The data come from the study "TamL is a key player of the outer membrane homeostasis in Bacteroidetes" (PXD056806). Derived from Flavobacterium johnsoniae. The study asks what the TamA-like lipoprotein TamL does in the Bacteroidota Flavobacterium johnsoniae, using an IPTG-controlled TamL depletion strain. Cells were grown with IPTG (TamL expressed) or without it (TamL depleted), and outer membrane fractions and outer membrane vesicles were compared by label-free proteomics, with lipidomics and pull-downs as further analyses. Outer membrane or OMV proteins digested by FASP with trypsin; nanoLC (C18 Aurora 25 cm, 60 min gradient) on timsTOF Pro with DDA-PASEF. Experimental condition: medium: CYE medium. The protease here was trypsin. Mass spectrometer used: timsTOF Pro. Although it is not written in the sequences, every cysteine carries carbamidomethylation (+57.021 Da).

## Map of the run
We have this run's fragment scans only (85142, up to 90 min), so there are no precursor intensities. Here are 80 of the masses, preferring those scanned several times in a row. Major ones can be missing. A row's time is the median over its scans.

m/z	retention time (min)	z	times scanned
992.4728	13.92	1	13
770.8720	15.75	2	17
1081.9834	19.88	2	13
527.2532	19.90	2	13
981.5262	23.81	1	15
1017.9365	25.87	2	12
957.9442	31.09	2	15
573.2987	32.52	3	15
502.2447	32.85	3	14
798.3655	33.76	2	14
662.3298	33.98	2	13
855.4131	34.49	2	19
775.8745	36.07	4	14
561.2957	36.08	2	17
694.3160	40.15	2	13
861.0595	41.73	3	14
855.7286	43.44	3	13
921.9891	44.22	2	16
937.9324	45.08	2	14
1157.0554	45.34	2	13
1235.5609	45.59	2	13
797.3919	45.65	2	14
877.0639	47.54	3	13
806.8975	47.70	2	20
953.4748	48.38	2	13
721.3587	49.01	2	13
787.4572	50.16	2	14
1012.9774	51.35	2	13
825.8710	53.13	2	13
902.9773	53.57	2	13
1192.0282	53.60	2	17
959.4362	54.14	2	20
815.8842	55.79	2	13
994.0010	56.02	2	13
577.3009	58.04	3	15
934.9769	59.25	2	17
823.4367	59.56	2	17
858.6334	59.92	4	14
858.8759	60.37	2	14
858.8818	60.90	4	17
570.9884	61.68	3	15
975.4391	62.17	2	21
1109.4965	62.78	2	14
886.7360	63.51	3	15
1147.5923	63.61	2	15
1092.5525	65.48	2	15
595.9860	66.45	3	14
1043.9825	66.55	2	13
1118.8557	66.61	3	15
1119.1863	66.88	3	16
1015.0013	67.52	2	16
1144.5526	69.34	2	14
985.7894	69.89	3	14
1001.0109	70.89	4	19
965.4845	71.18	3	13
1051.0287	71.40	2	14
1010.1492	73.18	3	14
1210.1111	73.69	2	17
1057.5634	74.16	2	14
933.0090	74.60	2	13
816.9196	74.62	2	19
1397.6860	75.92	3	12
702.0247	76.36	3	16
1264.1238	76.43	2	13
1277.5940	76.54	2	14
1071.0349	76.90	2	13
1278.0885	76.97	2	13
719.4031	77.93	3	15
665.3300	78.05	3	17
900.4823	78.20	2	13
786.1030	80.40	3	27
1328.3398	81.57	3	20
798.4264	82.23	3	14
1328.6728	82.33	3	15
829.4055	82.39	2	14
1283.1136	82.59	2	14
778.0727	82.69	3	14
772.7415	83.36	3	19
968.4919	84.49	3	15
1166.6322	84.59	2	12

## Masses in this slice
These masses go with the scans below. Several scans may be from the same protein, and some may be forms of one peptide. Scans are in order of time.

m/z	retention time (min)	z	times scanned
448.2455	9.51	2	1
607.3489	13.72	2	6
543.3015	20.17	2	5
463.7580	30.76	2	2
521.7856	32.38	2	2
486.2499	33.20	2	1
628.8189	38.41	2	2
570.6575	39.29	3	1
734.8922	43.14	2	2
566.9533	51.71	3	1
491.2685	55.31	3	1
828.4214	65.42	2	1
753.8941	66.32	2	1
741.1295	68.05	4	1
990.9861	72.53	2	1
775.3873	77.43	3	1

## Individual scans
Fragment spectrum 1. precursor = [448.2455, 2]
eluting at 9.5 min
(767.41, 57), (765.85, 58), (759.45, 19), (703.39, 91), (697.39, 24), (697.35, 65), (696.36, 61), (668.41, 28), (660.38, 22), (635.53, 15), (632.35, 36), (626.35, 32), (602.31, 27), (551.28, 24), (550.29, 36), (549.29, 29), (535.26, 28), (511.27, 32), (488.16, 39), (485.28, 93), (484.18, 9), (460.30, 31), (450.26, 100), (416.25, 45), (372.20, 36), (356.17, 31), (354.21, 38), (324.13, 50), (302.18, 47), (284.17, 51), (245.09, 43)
Interpreted peaks: 549.29 y4+ | 696.36 y5+ | 460.30 b4+ | 372.20 y3-CH4SO+ | 485.28 y4-CH4SO+ | 632.35 y5-CH4SO+ | 703.39 y6-CH4SO+ | 416.25 parent-CH4SO++
First choice: KAFIM[+15.9949]NR
Estimated confidence: 0.90
Protein: NADH dehydrogenase subunit L (nuoL, A5FKJ6)

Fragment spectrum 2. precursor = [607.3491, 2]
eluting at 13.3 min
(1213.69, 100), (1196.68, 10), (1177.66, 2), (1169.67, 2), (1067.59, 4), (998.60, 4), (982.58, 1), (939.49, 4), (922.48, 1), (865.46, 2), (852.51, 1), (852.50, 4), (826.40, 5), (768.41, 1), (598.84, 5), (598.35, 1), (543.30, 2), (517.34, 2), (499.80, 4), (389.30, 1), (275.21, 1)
Interpreted peaks: 275.21 y2+ | 517.34 y4+ | 998.60 y8+ | 499.80 y8++ | 826.40 b7+ | 939.49 b8+ | 1067.59 b9+ | 922.48 b8-NH3+ | 598.35 parent-H2O++ | 598.84 parent-NH3++ | 1213.69 parent+
First choice: NTPDRLEIKK
Estimated confidence: 0.99
Protein: Large ribosomal subunit protein bL33 (rpmG, A5F9Z0)

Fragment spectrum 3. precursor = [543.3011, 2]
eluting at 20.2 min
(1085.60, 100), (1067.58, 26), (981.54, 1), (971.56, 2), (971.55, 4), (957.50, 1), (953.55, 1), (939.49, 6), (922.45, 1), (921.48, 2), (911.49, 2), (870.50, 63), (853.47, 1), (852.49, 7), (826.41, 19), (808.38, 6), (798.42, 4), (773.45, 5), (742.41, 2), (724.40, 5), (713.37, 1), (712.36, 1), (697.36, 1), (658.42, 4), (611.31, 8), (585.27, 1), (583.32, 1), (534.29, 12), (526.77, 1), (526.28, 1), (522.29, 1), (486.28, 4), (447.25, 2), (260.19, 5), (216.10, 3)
Relative to scan 2, the neutral mass is about 128.10 Da lighter. Recurring here: scan 2's b7+ and b8+. Moved by the same mass: that scan's y8+ to 870.50 (y7+ here).
Interpreted peaks: 260.19 y2+ | 658.42 y5+ | 773.45 y6+ | 870.50 y7+ | 971.55 y8+ | 486.28 y8++ | 216.10 b2+ | 697.36 b6+ | 826.41 b7+ | 939.49 b8+ | 852.49 y7-H2O+ | 853.47 y7-NH3+ | 921.48 b8-H2O+ | 922.45 b8-NH3+ | 798.42 a7+ | 911.49 a8+ | 534.29 parent-H2O++ | 1085.60 parent+ | 611.31 int. PDRLE | 724.40 int. PDRLEI
First choice: NTPDRLEIK
Estimated confidence: 0.99
Protein: Large ribosomal subunit protein bL33 (rpmG, A5F9Z0)

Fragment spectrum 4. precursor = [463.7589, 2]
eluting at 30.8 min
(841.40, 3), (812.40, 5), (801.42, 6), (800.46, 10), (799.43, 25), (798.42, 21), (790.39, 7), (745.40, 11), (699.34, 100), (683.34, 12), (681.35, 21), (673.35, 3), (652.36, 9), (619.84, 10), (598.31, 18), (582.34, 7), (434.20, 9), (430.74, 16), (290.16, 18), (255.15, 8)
Interpreted peaks: 598.31 y4+ | 699.34 y5+ | 798.42 y6+ | 434.20 y3-NH3+ | 681.35 y5-H2O+
First choice: KVTFFER
Estimated confidence: 0.99
Protein: Hypothetical lipoprotein (Fjoh_2481, A5FH03)

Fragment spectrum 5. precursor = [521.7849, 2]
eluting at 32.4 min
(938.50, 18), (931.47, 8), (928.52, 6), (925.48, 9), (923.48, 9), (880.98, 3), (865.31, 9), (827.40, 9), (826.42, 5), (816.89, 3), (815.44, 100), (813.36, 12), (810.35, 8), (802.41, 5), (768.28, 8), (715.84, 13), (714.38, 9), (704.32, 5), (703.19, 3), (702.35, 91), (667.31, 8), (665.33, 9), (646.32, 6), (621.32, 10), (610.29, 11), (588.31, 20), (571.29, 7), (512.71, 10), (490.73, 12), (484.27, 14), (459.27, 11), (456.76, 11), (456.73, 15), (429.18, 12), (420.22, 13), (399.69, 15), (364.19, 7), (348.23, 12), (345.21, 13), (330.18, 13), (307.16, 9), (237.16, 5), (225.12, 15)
Interpreted peaks: 459.27 y4+ | 588.31 y5+ | 702.35 y6+ | 815.44 y7+ | 928.52 y8+ | 571.29 y5-NH3+ | 429.18 int. NENA
First choice: NILNENAVR
Estimated confidence: 0.99
Protein: Dihydroxy-acid dehydratase (ilvD, A0A1M5MZI0)

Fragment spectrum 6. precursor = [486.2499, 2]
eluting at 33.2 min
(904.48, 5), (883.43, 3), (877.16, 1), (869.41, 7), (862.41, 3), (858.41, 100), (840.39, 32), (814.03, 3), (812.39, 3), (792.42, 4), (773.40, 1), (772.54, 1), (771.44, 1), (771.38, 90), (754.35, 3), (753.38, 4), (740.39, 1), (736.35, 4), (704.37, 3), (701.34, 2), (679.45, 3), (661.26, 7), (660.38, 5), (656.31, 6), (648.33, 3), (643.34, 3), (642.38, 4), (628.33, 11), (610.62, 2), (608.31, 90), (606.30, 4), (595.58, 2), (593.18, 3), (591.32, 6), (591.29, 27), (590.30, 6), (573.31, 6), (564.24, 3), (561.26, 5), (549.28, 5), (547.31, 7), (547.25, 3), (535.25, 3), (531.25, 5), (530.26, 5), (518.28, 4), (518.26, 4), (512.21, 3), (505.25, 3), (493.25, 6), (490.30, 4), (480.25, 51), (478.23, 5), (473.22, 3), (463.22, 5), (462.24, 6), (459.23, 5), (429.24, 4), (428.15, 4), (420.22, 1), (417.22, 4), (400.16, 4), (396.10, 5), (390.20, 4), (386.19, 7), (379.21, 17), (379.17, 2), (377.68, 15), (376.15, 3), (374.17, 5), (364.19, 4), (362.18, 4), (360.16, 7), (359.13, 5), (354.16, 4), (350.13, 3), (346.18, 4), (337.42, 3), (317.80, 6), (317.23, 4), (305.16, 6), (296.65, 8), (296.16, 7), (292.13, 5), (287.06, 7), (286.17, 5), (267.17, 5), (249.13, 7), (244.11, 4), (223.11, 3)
Interpreted peaks: 379.21 y3+ | 480.25 y4+ | 608.31 y5+ | 771.38 y6+ | 386.19 y6++ | 858.41 y7+ | 364.19 b3+ | 305.16 y2-NH3+ | 362.18 y3-NH3+ | 462.24 y4-H2O+ | 463.22 y4-NH3+ | 590.30 y5-H2O+ | 591.29 y5-NH3+ | 753.38 y6-H2O+ | 754.35 y6-NH3+ | 377.68 y6-NH3++ | 840.39 y7-H2O+ | 346.18 b3-H2O+ | 292.13 int. YQ
First choice: LSYQTGFR
Estimated confidence: 0.99
Protein: TonB-dependent receptor (Fjoh_0821, A5FLQ6)

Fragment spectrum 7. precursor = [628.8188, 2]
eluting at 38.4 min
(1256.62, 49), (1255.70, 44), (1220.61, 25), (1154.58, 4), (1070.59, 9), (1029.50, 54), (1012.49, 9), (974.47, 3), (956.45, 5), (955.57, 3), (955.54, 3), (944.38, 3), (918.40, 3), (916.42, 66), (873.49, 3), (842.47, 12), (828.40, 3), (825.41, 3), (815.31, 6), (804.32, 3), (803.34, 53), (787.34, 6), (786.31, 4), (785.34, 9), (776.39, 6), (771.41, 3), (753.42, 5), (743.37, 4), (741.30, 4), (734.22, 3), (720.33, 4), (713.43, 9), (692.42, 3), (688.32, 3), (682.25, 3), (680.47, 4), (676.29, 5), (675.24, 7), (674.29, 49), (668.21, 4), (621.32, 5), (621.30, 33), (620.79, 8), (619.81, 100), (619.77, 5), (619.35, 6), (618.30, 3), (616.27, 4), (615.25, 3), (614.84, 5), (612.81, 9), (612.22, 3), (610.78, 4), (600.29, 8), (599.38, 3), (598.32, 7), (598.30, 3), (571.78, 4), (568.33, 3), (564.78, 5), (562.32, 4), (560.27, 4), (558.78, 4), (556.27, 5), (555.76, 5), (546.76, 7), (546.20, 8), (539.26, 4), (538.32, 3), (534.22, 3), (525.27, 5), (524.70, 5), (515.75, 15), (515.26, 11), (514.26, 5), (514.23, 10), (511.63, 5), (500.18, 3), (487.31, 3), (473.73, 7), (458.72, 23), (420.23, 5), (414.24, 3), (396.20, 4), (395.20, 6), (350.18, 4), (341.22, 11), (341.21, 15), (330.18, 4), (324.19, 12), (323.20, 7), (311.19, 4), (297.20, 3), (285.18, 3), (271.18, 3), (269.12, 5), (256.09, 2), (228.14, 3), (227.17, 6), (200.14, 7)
Interpreted peaks: 514.26 y4+ | 674.29 y5+ | 803.34 y6+ | 916.42 y7+ | 458.72 y7++ | 1029.50 y8+ | 515.26 y8++ | 564.78 y9++ | 228.14 b2+ | 341.22 b3+ | 743.37 b6+ | 555.76 b9++ | 395.20 y3-H2O+ | 785.34 y6-H2O+ | 786.31 y6-NH3+ | 1012.49 y8-NH3+ | 556.27 y9-NH3++ | 323.20 b3-H2O+ | 324.19 b3-NH3+ | 956.45 b8-NH3+ | 546.76 b9-H2O++ | 200.14 a2+ | 619.81 parent-H2O++ | 1256.62 parent+ | 227.17 int. IL
First choice: QVILECTEHK
Estimated confidence: 0.99
Protein: Large ribosomal subunit protein bL33 (rpmG, A5F9Z0)

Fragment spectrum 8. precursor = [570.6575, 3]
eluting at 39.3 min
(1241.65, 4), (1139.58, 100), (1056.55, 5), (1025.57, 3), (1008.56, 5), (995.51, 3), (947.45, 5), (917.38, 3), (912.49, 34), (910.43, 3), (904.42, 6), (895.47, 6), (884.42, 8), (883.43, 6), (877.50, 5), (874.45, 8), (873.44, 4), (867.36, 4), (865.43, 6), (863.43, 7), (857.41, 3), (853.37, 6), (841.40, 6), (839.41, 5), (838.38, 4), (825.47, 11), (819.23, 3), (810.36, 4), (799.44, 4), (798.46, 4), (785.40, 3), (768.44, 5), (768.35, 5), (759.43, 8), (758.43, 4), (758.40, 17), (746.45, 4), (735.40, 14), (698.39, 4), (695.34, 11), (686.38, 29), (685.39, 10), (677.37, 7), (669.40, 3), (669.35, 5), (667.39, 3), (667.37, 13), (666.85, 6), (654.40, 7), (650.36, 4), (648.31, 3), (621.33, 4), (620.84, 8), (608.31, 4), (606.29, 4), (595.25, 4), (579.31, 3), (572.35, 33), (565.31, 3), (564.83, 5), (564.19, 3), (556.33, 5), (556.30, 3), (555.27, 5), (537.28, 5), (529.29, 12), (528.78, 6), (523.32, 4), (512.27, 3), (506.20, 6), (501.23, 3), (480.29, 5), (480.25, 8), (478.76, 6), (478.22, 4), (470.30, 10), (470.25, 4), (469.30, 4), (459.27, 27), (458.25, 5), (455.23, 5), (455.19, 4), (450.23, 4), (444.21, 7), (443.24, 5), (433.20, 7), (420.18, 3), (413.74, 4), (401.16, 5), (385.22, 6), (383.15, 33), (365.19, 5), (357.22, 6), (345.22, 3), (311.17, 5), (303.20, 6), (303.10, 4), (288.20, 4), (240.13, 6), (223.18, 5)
Interpreted peaks: 654.40 y6+ | 768.44 y7+ | 825.47 y8+ | 912.49 y9+ | 1025.57 y10+ | 620.84 y12++ | 677.37 y13++ | 357.22 b3+ | 470.30 b4+ | 685.39 b6+ | 798.46 b7+ | 528.78 b10++ | 895.47 y9-NH3+ | 1008.56 y10-NH3+ | 667.37 b6-H2O+
First choice: LKDINTISGNVSHIAK
Estimated confidence: 0.90
Protein: Dihydroxy-acid dehydratase (ilvD, A0A1M5MZI0)

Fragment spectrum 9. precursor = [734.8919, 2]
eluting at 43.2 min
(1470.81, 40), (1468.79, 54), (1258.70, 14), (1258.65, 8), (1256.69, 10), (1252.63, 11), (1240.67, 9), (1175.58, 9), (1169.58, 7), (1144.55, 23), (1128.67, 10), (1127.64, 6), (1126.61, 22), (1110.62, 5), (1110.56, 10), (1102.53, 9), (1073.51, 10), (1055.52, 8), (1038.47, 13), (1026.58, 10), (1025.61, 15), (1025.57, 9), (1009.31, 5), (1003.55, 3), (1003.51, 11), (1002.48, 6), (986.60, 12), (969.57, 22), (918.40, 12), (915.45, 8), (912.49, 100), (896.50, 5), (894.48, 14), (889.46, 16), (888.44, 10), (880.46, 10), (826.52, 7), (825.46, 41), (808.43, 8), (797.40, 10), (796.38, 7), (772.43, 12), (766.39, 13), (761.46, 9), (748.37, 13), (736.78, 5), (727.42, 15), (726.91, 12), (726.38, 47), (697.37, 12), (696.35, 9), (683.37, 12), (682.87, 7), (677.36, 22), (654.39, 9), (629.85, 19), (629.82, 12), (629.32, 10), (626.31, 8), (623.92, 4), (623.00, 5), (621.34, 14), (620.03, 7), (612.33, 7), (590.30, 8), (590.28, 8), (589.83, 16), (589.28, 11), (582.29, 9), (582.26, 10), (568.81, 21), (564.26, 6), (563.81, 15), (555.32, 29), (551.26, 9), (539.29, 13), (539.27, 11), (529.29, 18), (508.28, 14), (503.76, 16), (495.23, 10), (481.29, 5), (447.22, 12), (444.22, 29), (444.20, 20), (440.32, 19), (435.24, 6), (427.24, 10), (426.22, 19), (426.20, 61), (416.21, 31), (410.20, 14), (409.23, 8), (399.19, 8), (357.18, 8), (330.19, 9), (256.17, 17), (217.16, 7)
Compared with scan 8, this peptide measures about 241.18 Da lighter. Recurring here: that scan's y6+, y8+, y9+ and y10+. Moved by the same mass: that scan's b6+ to 444.20 (b4+ here).
Interpreted peaks: 555.32 y5+ | 654.39 y6+ | 825.46 y8+ | 912.49 y9+ | 1025.57 y10+ | 1126.61 y11+ | 563.81 y11++ | 1240.67 y12+ | 444.20 b4+ | 626.31 b12++ | 808.43 y8-NH3+ | 894.48 y9-H2O+ | 426.20 b4-H2O+ | 539.29 b5-H2O+ | 416.21 a4+ | 726.38 parent-NH3++ | 1026.58 y10+ isotope
First choice: DINTISGNVSHIAK
Estimated confidence: 0.99
Protein: Dihydroxy-acid dehydratase (ilvD, A0A1M5MZI0)

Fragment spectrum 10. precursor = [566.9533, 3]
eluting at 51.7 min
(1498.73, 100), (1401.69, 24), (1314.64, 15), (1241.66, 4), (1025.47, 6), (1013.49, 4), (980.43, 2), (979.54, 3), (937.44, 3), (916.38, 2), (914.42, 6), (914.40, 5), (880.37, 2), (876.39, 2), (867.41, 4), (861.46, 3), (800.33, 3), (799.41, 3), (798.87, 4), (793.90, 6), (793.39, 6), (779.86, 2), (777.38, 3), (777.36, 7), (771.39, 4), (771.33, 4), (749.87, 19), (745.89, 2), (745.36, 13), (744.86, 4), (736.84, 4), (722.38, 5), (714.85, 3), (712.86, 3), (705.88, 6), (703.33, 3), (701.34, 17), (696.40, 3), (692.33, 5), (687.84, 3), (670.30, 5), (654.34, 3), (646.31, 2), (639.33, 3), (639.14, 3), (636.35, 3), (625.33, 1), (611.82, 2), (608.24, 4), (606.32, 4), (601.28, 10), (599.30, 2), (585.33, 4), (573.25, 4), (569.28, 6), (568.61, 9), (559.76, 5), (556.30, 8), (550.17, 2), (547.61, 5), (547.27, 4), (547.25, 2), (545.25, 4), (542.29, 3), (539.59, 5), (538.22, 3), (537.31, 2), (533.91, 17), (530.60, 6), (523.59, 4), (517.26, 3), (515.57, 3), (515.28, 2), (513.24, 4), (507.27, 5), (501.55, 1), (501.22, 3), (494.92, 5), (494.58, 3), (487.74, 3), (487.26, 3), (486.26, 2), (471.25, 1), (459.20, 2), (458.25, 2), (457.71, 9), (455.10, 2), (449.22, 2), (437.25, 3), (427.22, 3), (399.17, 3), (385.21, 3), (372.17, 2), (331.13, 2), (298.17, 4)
Interpreted peaks: 517.26 y4+ | 646.31 y5+ | 777.36 y6+ | 914.42 y7+ | 457.71 y7++ | 1013.49 y8+ | 601.28 y10++ | 1314.64 y11+ | 1401.69 y12+ | 701.34 y12++ | 1498.73 y13+ | 749.87 y13++ | 793.39 y14++ | 298.17 b3+ | 385.21 b4+ | 585.33 b6+ | 692.33 y12-H2O++ | 486.26 int. PSLST
First choice: ISPSLSTVHMEDINR
Estimated confidence: 0.99
Protein: Dihydroxy-acid dehydratase (ilvD, A0A1M5MZI0)

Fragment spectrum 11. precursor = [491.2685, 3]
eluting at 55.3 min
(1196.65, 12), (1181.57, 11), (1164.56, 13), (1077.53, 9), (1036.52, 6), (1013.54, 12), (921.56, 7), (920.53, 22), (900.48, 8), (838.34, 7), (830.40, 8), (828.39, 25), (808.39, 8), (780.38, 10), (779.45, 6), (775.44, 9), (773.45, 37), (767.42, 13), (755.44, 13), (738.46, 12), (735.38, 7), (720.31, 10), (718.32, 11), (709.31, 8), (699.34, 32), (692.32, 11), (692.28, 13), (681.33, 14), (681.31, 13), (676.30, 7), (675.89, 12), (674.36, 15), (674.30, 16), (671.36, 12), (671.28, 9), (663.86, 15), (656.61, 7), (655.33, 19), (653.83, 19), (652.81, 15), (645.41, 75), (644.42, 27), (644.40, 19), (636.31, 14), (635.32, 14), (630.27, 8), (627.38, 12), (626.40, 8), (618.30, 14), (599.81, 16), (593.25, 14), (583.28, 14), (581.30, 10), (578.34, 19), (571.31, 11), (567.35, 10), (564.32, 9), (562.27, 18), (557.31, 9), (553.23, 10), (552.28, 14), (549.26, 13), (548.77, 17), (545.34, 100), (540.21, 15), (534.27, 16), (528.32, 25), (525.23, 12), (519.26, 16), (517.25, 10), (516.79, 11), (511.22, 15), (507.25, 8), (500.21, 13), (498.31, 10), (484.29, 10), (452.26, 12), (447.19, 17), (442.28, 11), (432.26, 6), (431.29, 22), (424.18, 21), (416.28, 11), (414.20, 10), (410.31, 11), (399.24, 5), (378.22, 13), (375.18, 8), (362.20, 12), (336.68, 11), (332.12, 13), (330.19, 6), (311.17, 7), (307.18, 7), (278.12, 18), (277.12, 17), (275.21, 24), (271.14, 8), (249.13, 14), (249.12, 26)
Interpreted peaks: 275.21 y2+ | 431.29 y4+ | 545.34 y5+ | 644.42 y6+ | 773.45 y7+ | 920.53 y8+ | 1196.65 y10+ | 552.28 b4+ | 699.34 b5+ | 828.39 b6+ | 528.32 y5-NH3+ | 627.38 y6-NH3+ | 755.44 y7-H2O+ | 534.27 b4-H2O+ | 681.33 b5-H2O+ | 671.36 a5+ | 271.14 int. VNG | 553.23 int. FEFE
First choice: FKFEFEVNGVKK
Estimated confidence: 0.99
Protein: Hypothetical lipoprotein (Fjoh_2481, A5FH03)

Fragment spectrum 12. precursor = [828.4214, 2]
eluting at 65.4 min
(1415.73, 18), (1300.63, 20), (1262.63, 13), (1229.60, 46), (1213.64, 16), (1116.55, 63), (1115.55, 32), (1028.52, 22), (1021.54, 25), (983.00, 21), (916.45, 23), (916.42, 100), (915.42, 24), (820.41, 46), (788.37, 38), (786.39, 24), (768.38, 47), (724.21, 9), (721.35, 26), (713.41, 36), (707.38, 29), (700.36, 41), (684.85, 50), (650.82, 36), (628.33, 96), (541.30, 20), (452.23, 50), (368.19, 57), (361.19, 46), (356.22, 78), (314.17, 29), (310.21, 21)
Interpreted peaks: 786.39 y7+ | 915.42 y8+ | 1028.52 y9+ | 1115.55 y10+ | 1229.60 y11+ | 1300.63 y12+ | 650.82 y12++ | 356.22 b3+ | 541.30 b5+ | 628.33 b6+ | 452.23 y4-NH3+ | 768.38 y7-H2O+
First choice: EIIANSIESVMNAHK
Estimated confidence: 0.90
Protein: Dihydroxy-acid dehydratase (ilvD, A0A1M5MZI0)

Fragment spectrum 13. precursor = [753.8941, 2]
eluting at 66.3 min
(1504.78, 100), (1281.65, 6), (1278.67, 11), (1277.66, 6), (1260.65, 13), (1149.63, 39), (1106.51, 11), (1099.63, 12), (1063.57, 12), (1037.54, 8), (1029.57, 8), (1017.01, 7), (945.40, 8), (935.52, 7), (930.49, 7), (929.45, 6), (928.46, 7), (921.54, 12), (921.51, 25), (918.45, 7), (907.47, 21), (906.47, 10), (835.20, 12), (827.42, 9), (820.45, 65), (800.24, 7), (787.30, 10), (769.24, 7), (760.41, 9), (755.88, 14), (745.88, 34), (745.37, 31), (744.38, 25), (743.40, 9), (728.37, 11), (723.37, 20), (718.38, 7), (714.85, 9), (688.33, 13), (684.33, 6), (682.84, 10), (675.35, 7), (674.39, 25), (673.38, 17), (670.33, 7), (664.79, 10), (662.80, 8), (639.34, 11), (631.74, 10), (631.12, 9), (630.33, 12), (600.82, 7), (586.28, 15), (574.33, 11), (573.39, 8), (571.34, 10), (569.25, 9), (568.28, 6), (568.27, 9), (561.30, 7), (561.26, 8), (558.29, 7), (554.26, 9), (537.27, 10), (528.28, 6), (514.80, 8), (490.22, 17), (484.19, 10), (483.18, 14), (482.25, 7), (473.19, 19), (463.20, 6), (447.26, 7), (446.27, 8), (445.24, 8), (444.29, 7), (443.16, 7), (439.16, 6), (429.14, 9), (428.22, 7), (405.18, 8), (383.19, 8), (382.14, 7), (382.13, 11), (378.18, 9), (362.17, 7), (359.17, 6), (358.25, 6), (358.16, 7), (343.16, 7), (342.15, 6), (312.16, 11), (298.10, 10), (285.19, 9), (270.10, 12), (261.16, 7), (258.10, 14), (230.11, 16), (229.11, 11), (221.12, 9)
Interpreted peaks: 673.38 y6+ | 820.45 y7+ | 921.51 y8+ | 1277.66 y11+ | 639.34 y11++ | 230.11 b2+ | 473.19 b4+ | 586.28 b5+ | 1260.65 y11-NH3+ | 630.33 y11-H2O++ | 568.27 b5-H2O+ | 569.25 b5-NH3+ | 558.29 a5+ | 745.37 parent-NH3++ | 745.88 parent-NH3++ isotope
First choice: TQQDITFINDIAK
Estimated confidence: 0.99
Protein: DUF2490 domain-containing protein (SAMN05444388_113111, A0A1M5UDW6)

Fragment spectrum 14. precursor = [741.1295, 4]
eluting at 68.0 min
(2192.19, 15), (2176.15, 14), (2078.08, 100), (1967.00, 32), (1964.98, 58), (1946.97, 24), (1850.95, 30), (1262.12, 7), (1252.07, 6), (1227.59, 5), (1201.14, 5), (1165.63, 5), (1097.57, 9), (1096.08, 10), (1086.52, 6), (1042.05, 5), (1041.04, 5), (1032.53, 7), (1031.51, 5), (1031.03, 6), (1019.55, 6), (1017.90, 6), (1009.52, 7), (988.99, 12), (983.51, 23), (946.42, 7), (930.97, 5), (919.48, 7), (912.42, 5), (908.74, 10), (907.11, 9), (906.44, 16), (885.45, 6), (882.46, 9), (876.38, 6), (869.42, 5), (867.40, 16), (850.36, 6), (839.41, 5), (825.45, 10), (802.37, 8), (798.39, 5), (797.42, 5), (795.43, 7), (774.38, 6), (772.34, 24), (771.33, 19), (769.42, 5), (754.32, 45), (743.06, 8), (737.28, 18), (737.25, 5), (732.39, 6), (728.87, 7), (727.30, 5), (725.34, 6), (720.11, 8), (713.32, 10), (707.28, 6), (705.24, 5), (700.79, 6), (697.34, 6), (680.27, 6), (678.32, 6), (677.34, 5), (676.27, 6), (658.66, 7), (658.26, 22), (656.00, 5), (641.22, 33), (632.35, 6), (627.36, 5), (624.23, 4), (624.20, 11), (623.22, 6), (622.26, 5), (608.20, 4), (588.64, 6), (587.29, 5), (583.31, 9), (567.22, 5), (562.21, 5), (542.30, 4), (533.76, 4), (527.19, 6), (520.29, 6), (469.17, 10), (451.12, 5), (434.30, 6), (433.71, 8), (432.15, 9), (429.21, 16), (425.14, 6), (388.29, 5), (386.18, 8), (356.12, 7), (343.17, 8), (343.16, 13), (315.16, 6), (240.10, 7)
Interpreted peaks: 388.29 y3+ | 632.35 y5+ | 795.43 y6+ | 1165.63 y9+ | 825.45 y14++ | 882.46 y15++ | 588.64 y15+++ | 1850.95 y16+ | 1964.98 y17+ | 2078.08 y18+ | 1096.08 y19++ | 658.26 b7+ | 771.33 b8+ | 1019.55 y8-H2O+ | 1946.97 y17-H2O+ | 1031.03 y18-NH3++ | 1201.14 y21-NH3++ | 356.12 b4-NH3+ | 469.17 b5-H2O+ | 527.19 b6-NH3+ | 641.22 b7-NH3+ | 754.32 b8-NH3+ | 867.40 b9-NH3+ | 315.16 int. INS
First choice: GNSNNGNILINSNNGEALKELYEDKIK
Estimated confidence: 0.90
Protein: Transcriptional regulator, XRE family (Fjoh_4208, A5FC55)

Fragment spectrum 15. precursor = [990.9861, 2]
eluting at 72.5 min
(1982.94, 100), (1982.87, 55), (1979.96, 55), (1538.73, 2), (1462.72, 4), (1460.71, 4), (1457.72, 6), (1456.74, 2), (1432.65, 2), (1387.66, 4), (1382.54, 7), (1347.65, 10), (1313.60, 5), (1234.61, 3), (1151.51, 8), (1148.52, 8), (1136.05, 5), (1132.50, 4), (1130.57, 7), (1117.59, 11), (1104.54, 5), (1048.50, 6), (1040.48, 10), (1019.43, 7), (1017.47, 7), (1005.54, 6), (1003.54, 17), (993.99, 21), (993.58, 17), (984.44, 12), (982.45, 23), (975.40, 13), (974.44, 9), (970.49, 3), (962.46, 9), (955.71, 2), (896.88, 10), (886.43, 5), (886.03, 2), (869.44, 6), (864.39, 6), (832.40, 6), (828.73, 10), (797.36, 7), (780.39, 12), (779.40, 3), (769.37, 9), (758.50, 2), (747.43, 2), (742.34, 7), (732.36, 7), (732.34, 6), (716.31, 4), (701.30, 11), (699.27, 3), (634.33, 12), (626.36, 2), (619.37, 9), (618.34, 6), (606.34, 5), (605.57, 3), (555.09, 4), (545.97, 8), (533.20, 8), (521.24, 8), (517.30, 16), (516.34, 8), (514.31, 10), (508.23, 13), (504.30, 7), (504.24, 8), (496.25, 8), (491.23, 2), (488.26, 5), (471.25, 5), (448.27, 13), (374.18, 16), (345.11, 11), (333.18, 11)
Interpreted peaks: 333.18 y3+ | 517.30 y5+ | 618.34 y6+ | 1003.54 y10+ | 1117.59 y11+ | 1347.65 y13+ | 1460.71 y14+ | 374.18 b3+ | 521.24 b4+ | 634.33 b5+ | 864.39 b7+ | 1148.52 b10+ | 732.34 b6-NH3+ | 982.45 parent-NH3++
First choice: MIEFLN[+0.9840]DNGISQTAIADK
Estimated confidence: 0.95
Protein: AAA ATPase, central domain protein (Fjoh_3059, A5FFF0)

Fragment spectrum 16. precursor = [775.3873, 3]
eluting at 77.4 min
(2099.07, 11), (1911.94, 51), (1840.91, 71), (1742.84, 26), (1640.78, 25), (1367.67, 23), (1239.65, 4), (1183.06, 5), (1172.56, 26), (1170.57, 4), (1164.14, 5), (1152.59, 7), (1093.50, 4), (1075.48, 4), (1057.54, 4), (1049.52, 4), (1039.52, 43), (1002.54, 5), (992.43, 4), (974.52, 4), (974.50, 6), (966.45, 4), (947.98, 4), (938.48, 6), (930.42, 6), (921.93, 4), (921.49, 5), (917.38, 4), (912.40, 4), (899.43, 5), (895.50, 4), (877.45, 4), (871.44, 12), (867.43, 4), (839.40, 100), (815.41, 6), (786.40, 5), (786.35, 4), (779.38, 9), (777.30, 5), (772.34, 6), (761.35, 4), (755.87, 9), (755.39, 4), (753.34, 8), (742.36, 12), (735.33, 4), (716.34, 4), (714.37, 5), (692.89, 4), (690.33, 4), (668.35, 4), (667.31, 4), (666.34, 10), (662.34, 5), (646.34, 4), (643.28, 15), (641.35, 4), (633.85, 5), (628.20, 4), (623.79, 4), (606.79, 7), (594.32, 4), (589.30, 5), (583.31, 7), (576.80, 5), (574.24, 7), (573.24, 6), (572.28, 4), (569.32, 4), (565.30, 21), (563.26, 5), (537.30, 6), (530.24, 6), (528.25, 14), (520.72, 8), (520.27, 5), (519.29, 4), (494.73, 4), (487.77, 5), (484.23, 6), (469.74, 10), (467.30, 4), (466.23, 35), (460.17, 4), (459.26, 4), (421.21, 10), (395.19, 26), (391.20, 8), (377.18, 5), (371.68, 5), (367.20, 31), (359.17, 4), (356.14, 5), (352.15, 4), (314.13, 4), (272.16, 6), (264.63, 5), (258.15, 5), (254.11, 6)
Interpreted peaks: 391.20 y3+ | 528.25 y4+ | 264.63 y4++ | 643.28 y5+ | 742.36 y6+ | 371.68 y6++ | 839.40 y7+ | 938.48 y8+ | 469.74 y8++ | 1039.52 y9+ | 520.27 y9++ | 1152.59 y10+ | 576.80 y10++ | 755.39 y13++ | 1640.78 y14+ | 871.44 y15++ | 1840.91 y16+ | 1911.94 y17+ | 1049.52 y19++ | 314.13 b3+ | 484.23 b5+ | 583.31 b6+ | 815.41 b8+ | 930.42 b9+ | 1172.56 b11+ | 947.98 y17-NH3++ | 395.19 b4-H2O+ | 466.23 b5-H2O+ | 565.30 b6-H2O+ | 666.34 b7-H2O+ | 912.40 b9-H2O+ | 272.16 int. AVT
First choice: EPSVAVTMDELLTVPVDHESR
Estimated confidence: 0.99
Protein: AAA ATPase, central domain protein (Fjoh_3059, A5FFF0)

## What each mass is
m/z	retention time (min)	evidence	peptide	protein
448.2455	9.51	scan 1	KAFIM[+15.9949]NR	nuoL
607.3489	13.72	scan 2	NTPDRLEIKK	rpmG
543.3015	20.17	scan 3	NTPDRLEIK	rpmG
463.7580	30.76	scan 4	KVTFFER	Hypothetical lipoprotein (A5FH03)
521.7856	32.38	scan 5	NILNENAVR	ilvD
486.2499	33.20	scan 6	LSYQTGFR	TonB-dependent receptor (A5FLQ6)
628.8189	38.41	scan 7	QVILECTEHK	rpmG
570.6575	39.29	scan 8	LKDINTISGNVSHIAK	ilvD
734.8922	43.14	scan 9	DINTISGNVSHIAK	ilvD
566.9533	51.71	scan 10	ISPSLSTVHMEDINR	ilvD
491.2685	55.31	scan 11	FKFEFEVNGVKK	Hypothetical lipoprotein (A5FH03)
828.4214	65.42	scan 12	EIIANSIESVMNAHK	ilvD
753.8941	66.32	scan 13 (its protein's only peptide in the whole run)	TQQDITFINDIAK	DUF2490 domain-containing protein (A0A1M5UDW6) (rests on one peptide)
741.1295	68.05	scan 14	GNSNNGNILINSNNGEALKELYEDKIK	Transcriptional regulator, XRE family (A5FC55)
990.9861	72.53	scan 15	MIEFLN[+0.9840]DNGISQTAIADK	AAA ATPase, central domain protein (A5FFF0)
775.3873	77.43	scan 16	EPSVAVTMDELLTVPVDHESR	AAA ATPase, central domain protein (A5FFF0)

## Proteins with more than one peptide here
- Scans 2, 3 and 7: 3 peptides of Large ribosomal subunit protein bL33 (rpmG, A5F9Z0). These scans cover residues 9-18 and 36-45 of its 60 residues.
- Scans 4 and 11: 2 peptides of Hypothetical lipoprotein (Fjoh_2481, A5FH03). These scans cover residues 42-59 of its 134 residues.
- Scans 5, 8, 9, 10 and 12: 5 peptides of Dihydroxy-acid dehydratase (ilvD, A0A1M5MZI0). These scans cover residues 95-109, 253-261 and 293-323 of its 562 residues.
- Scans 15 and 16: 2 peptides of AAA ATPase, central domain protein (Fjoh_3059, A5FFF0). These scans cover residues 51-71 and 332-349 of its 363 residues.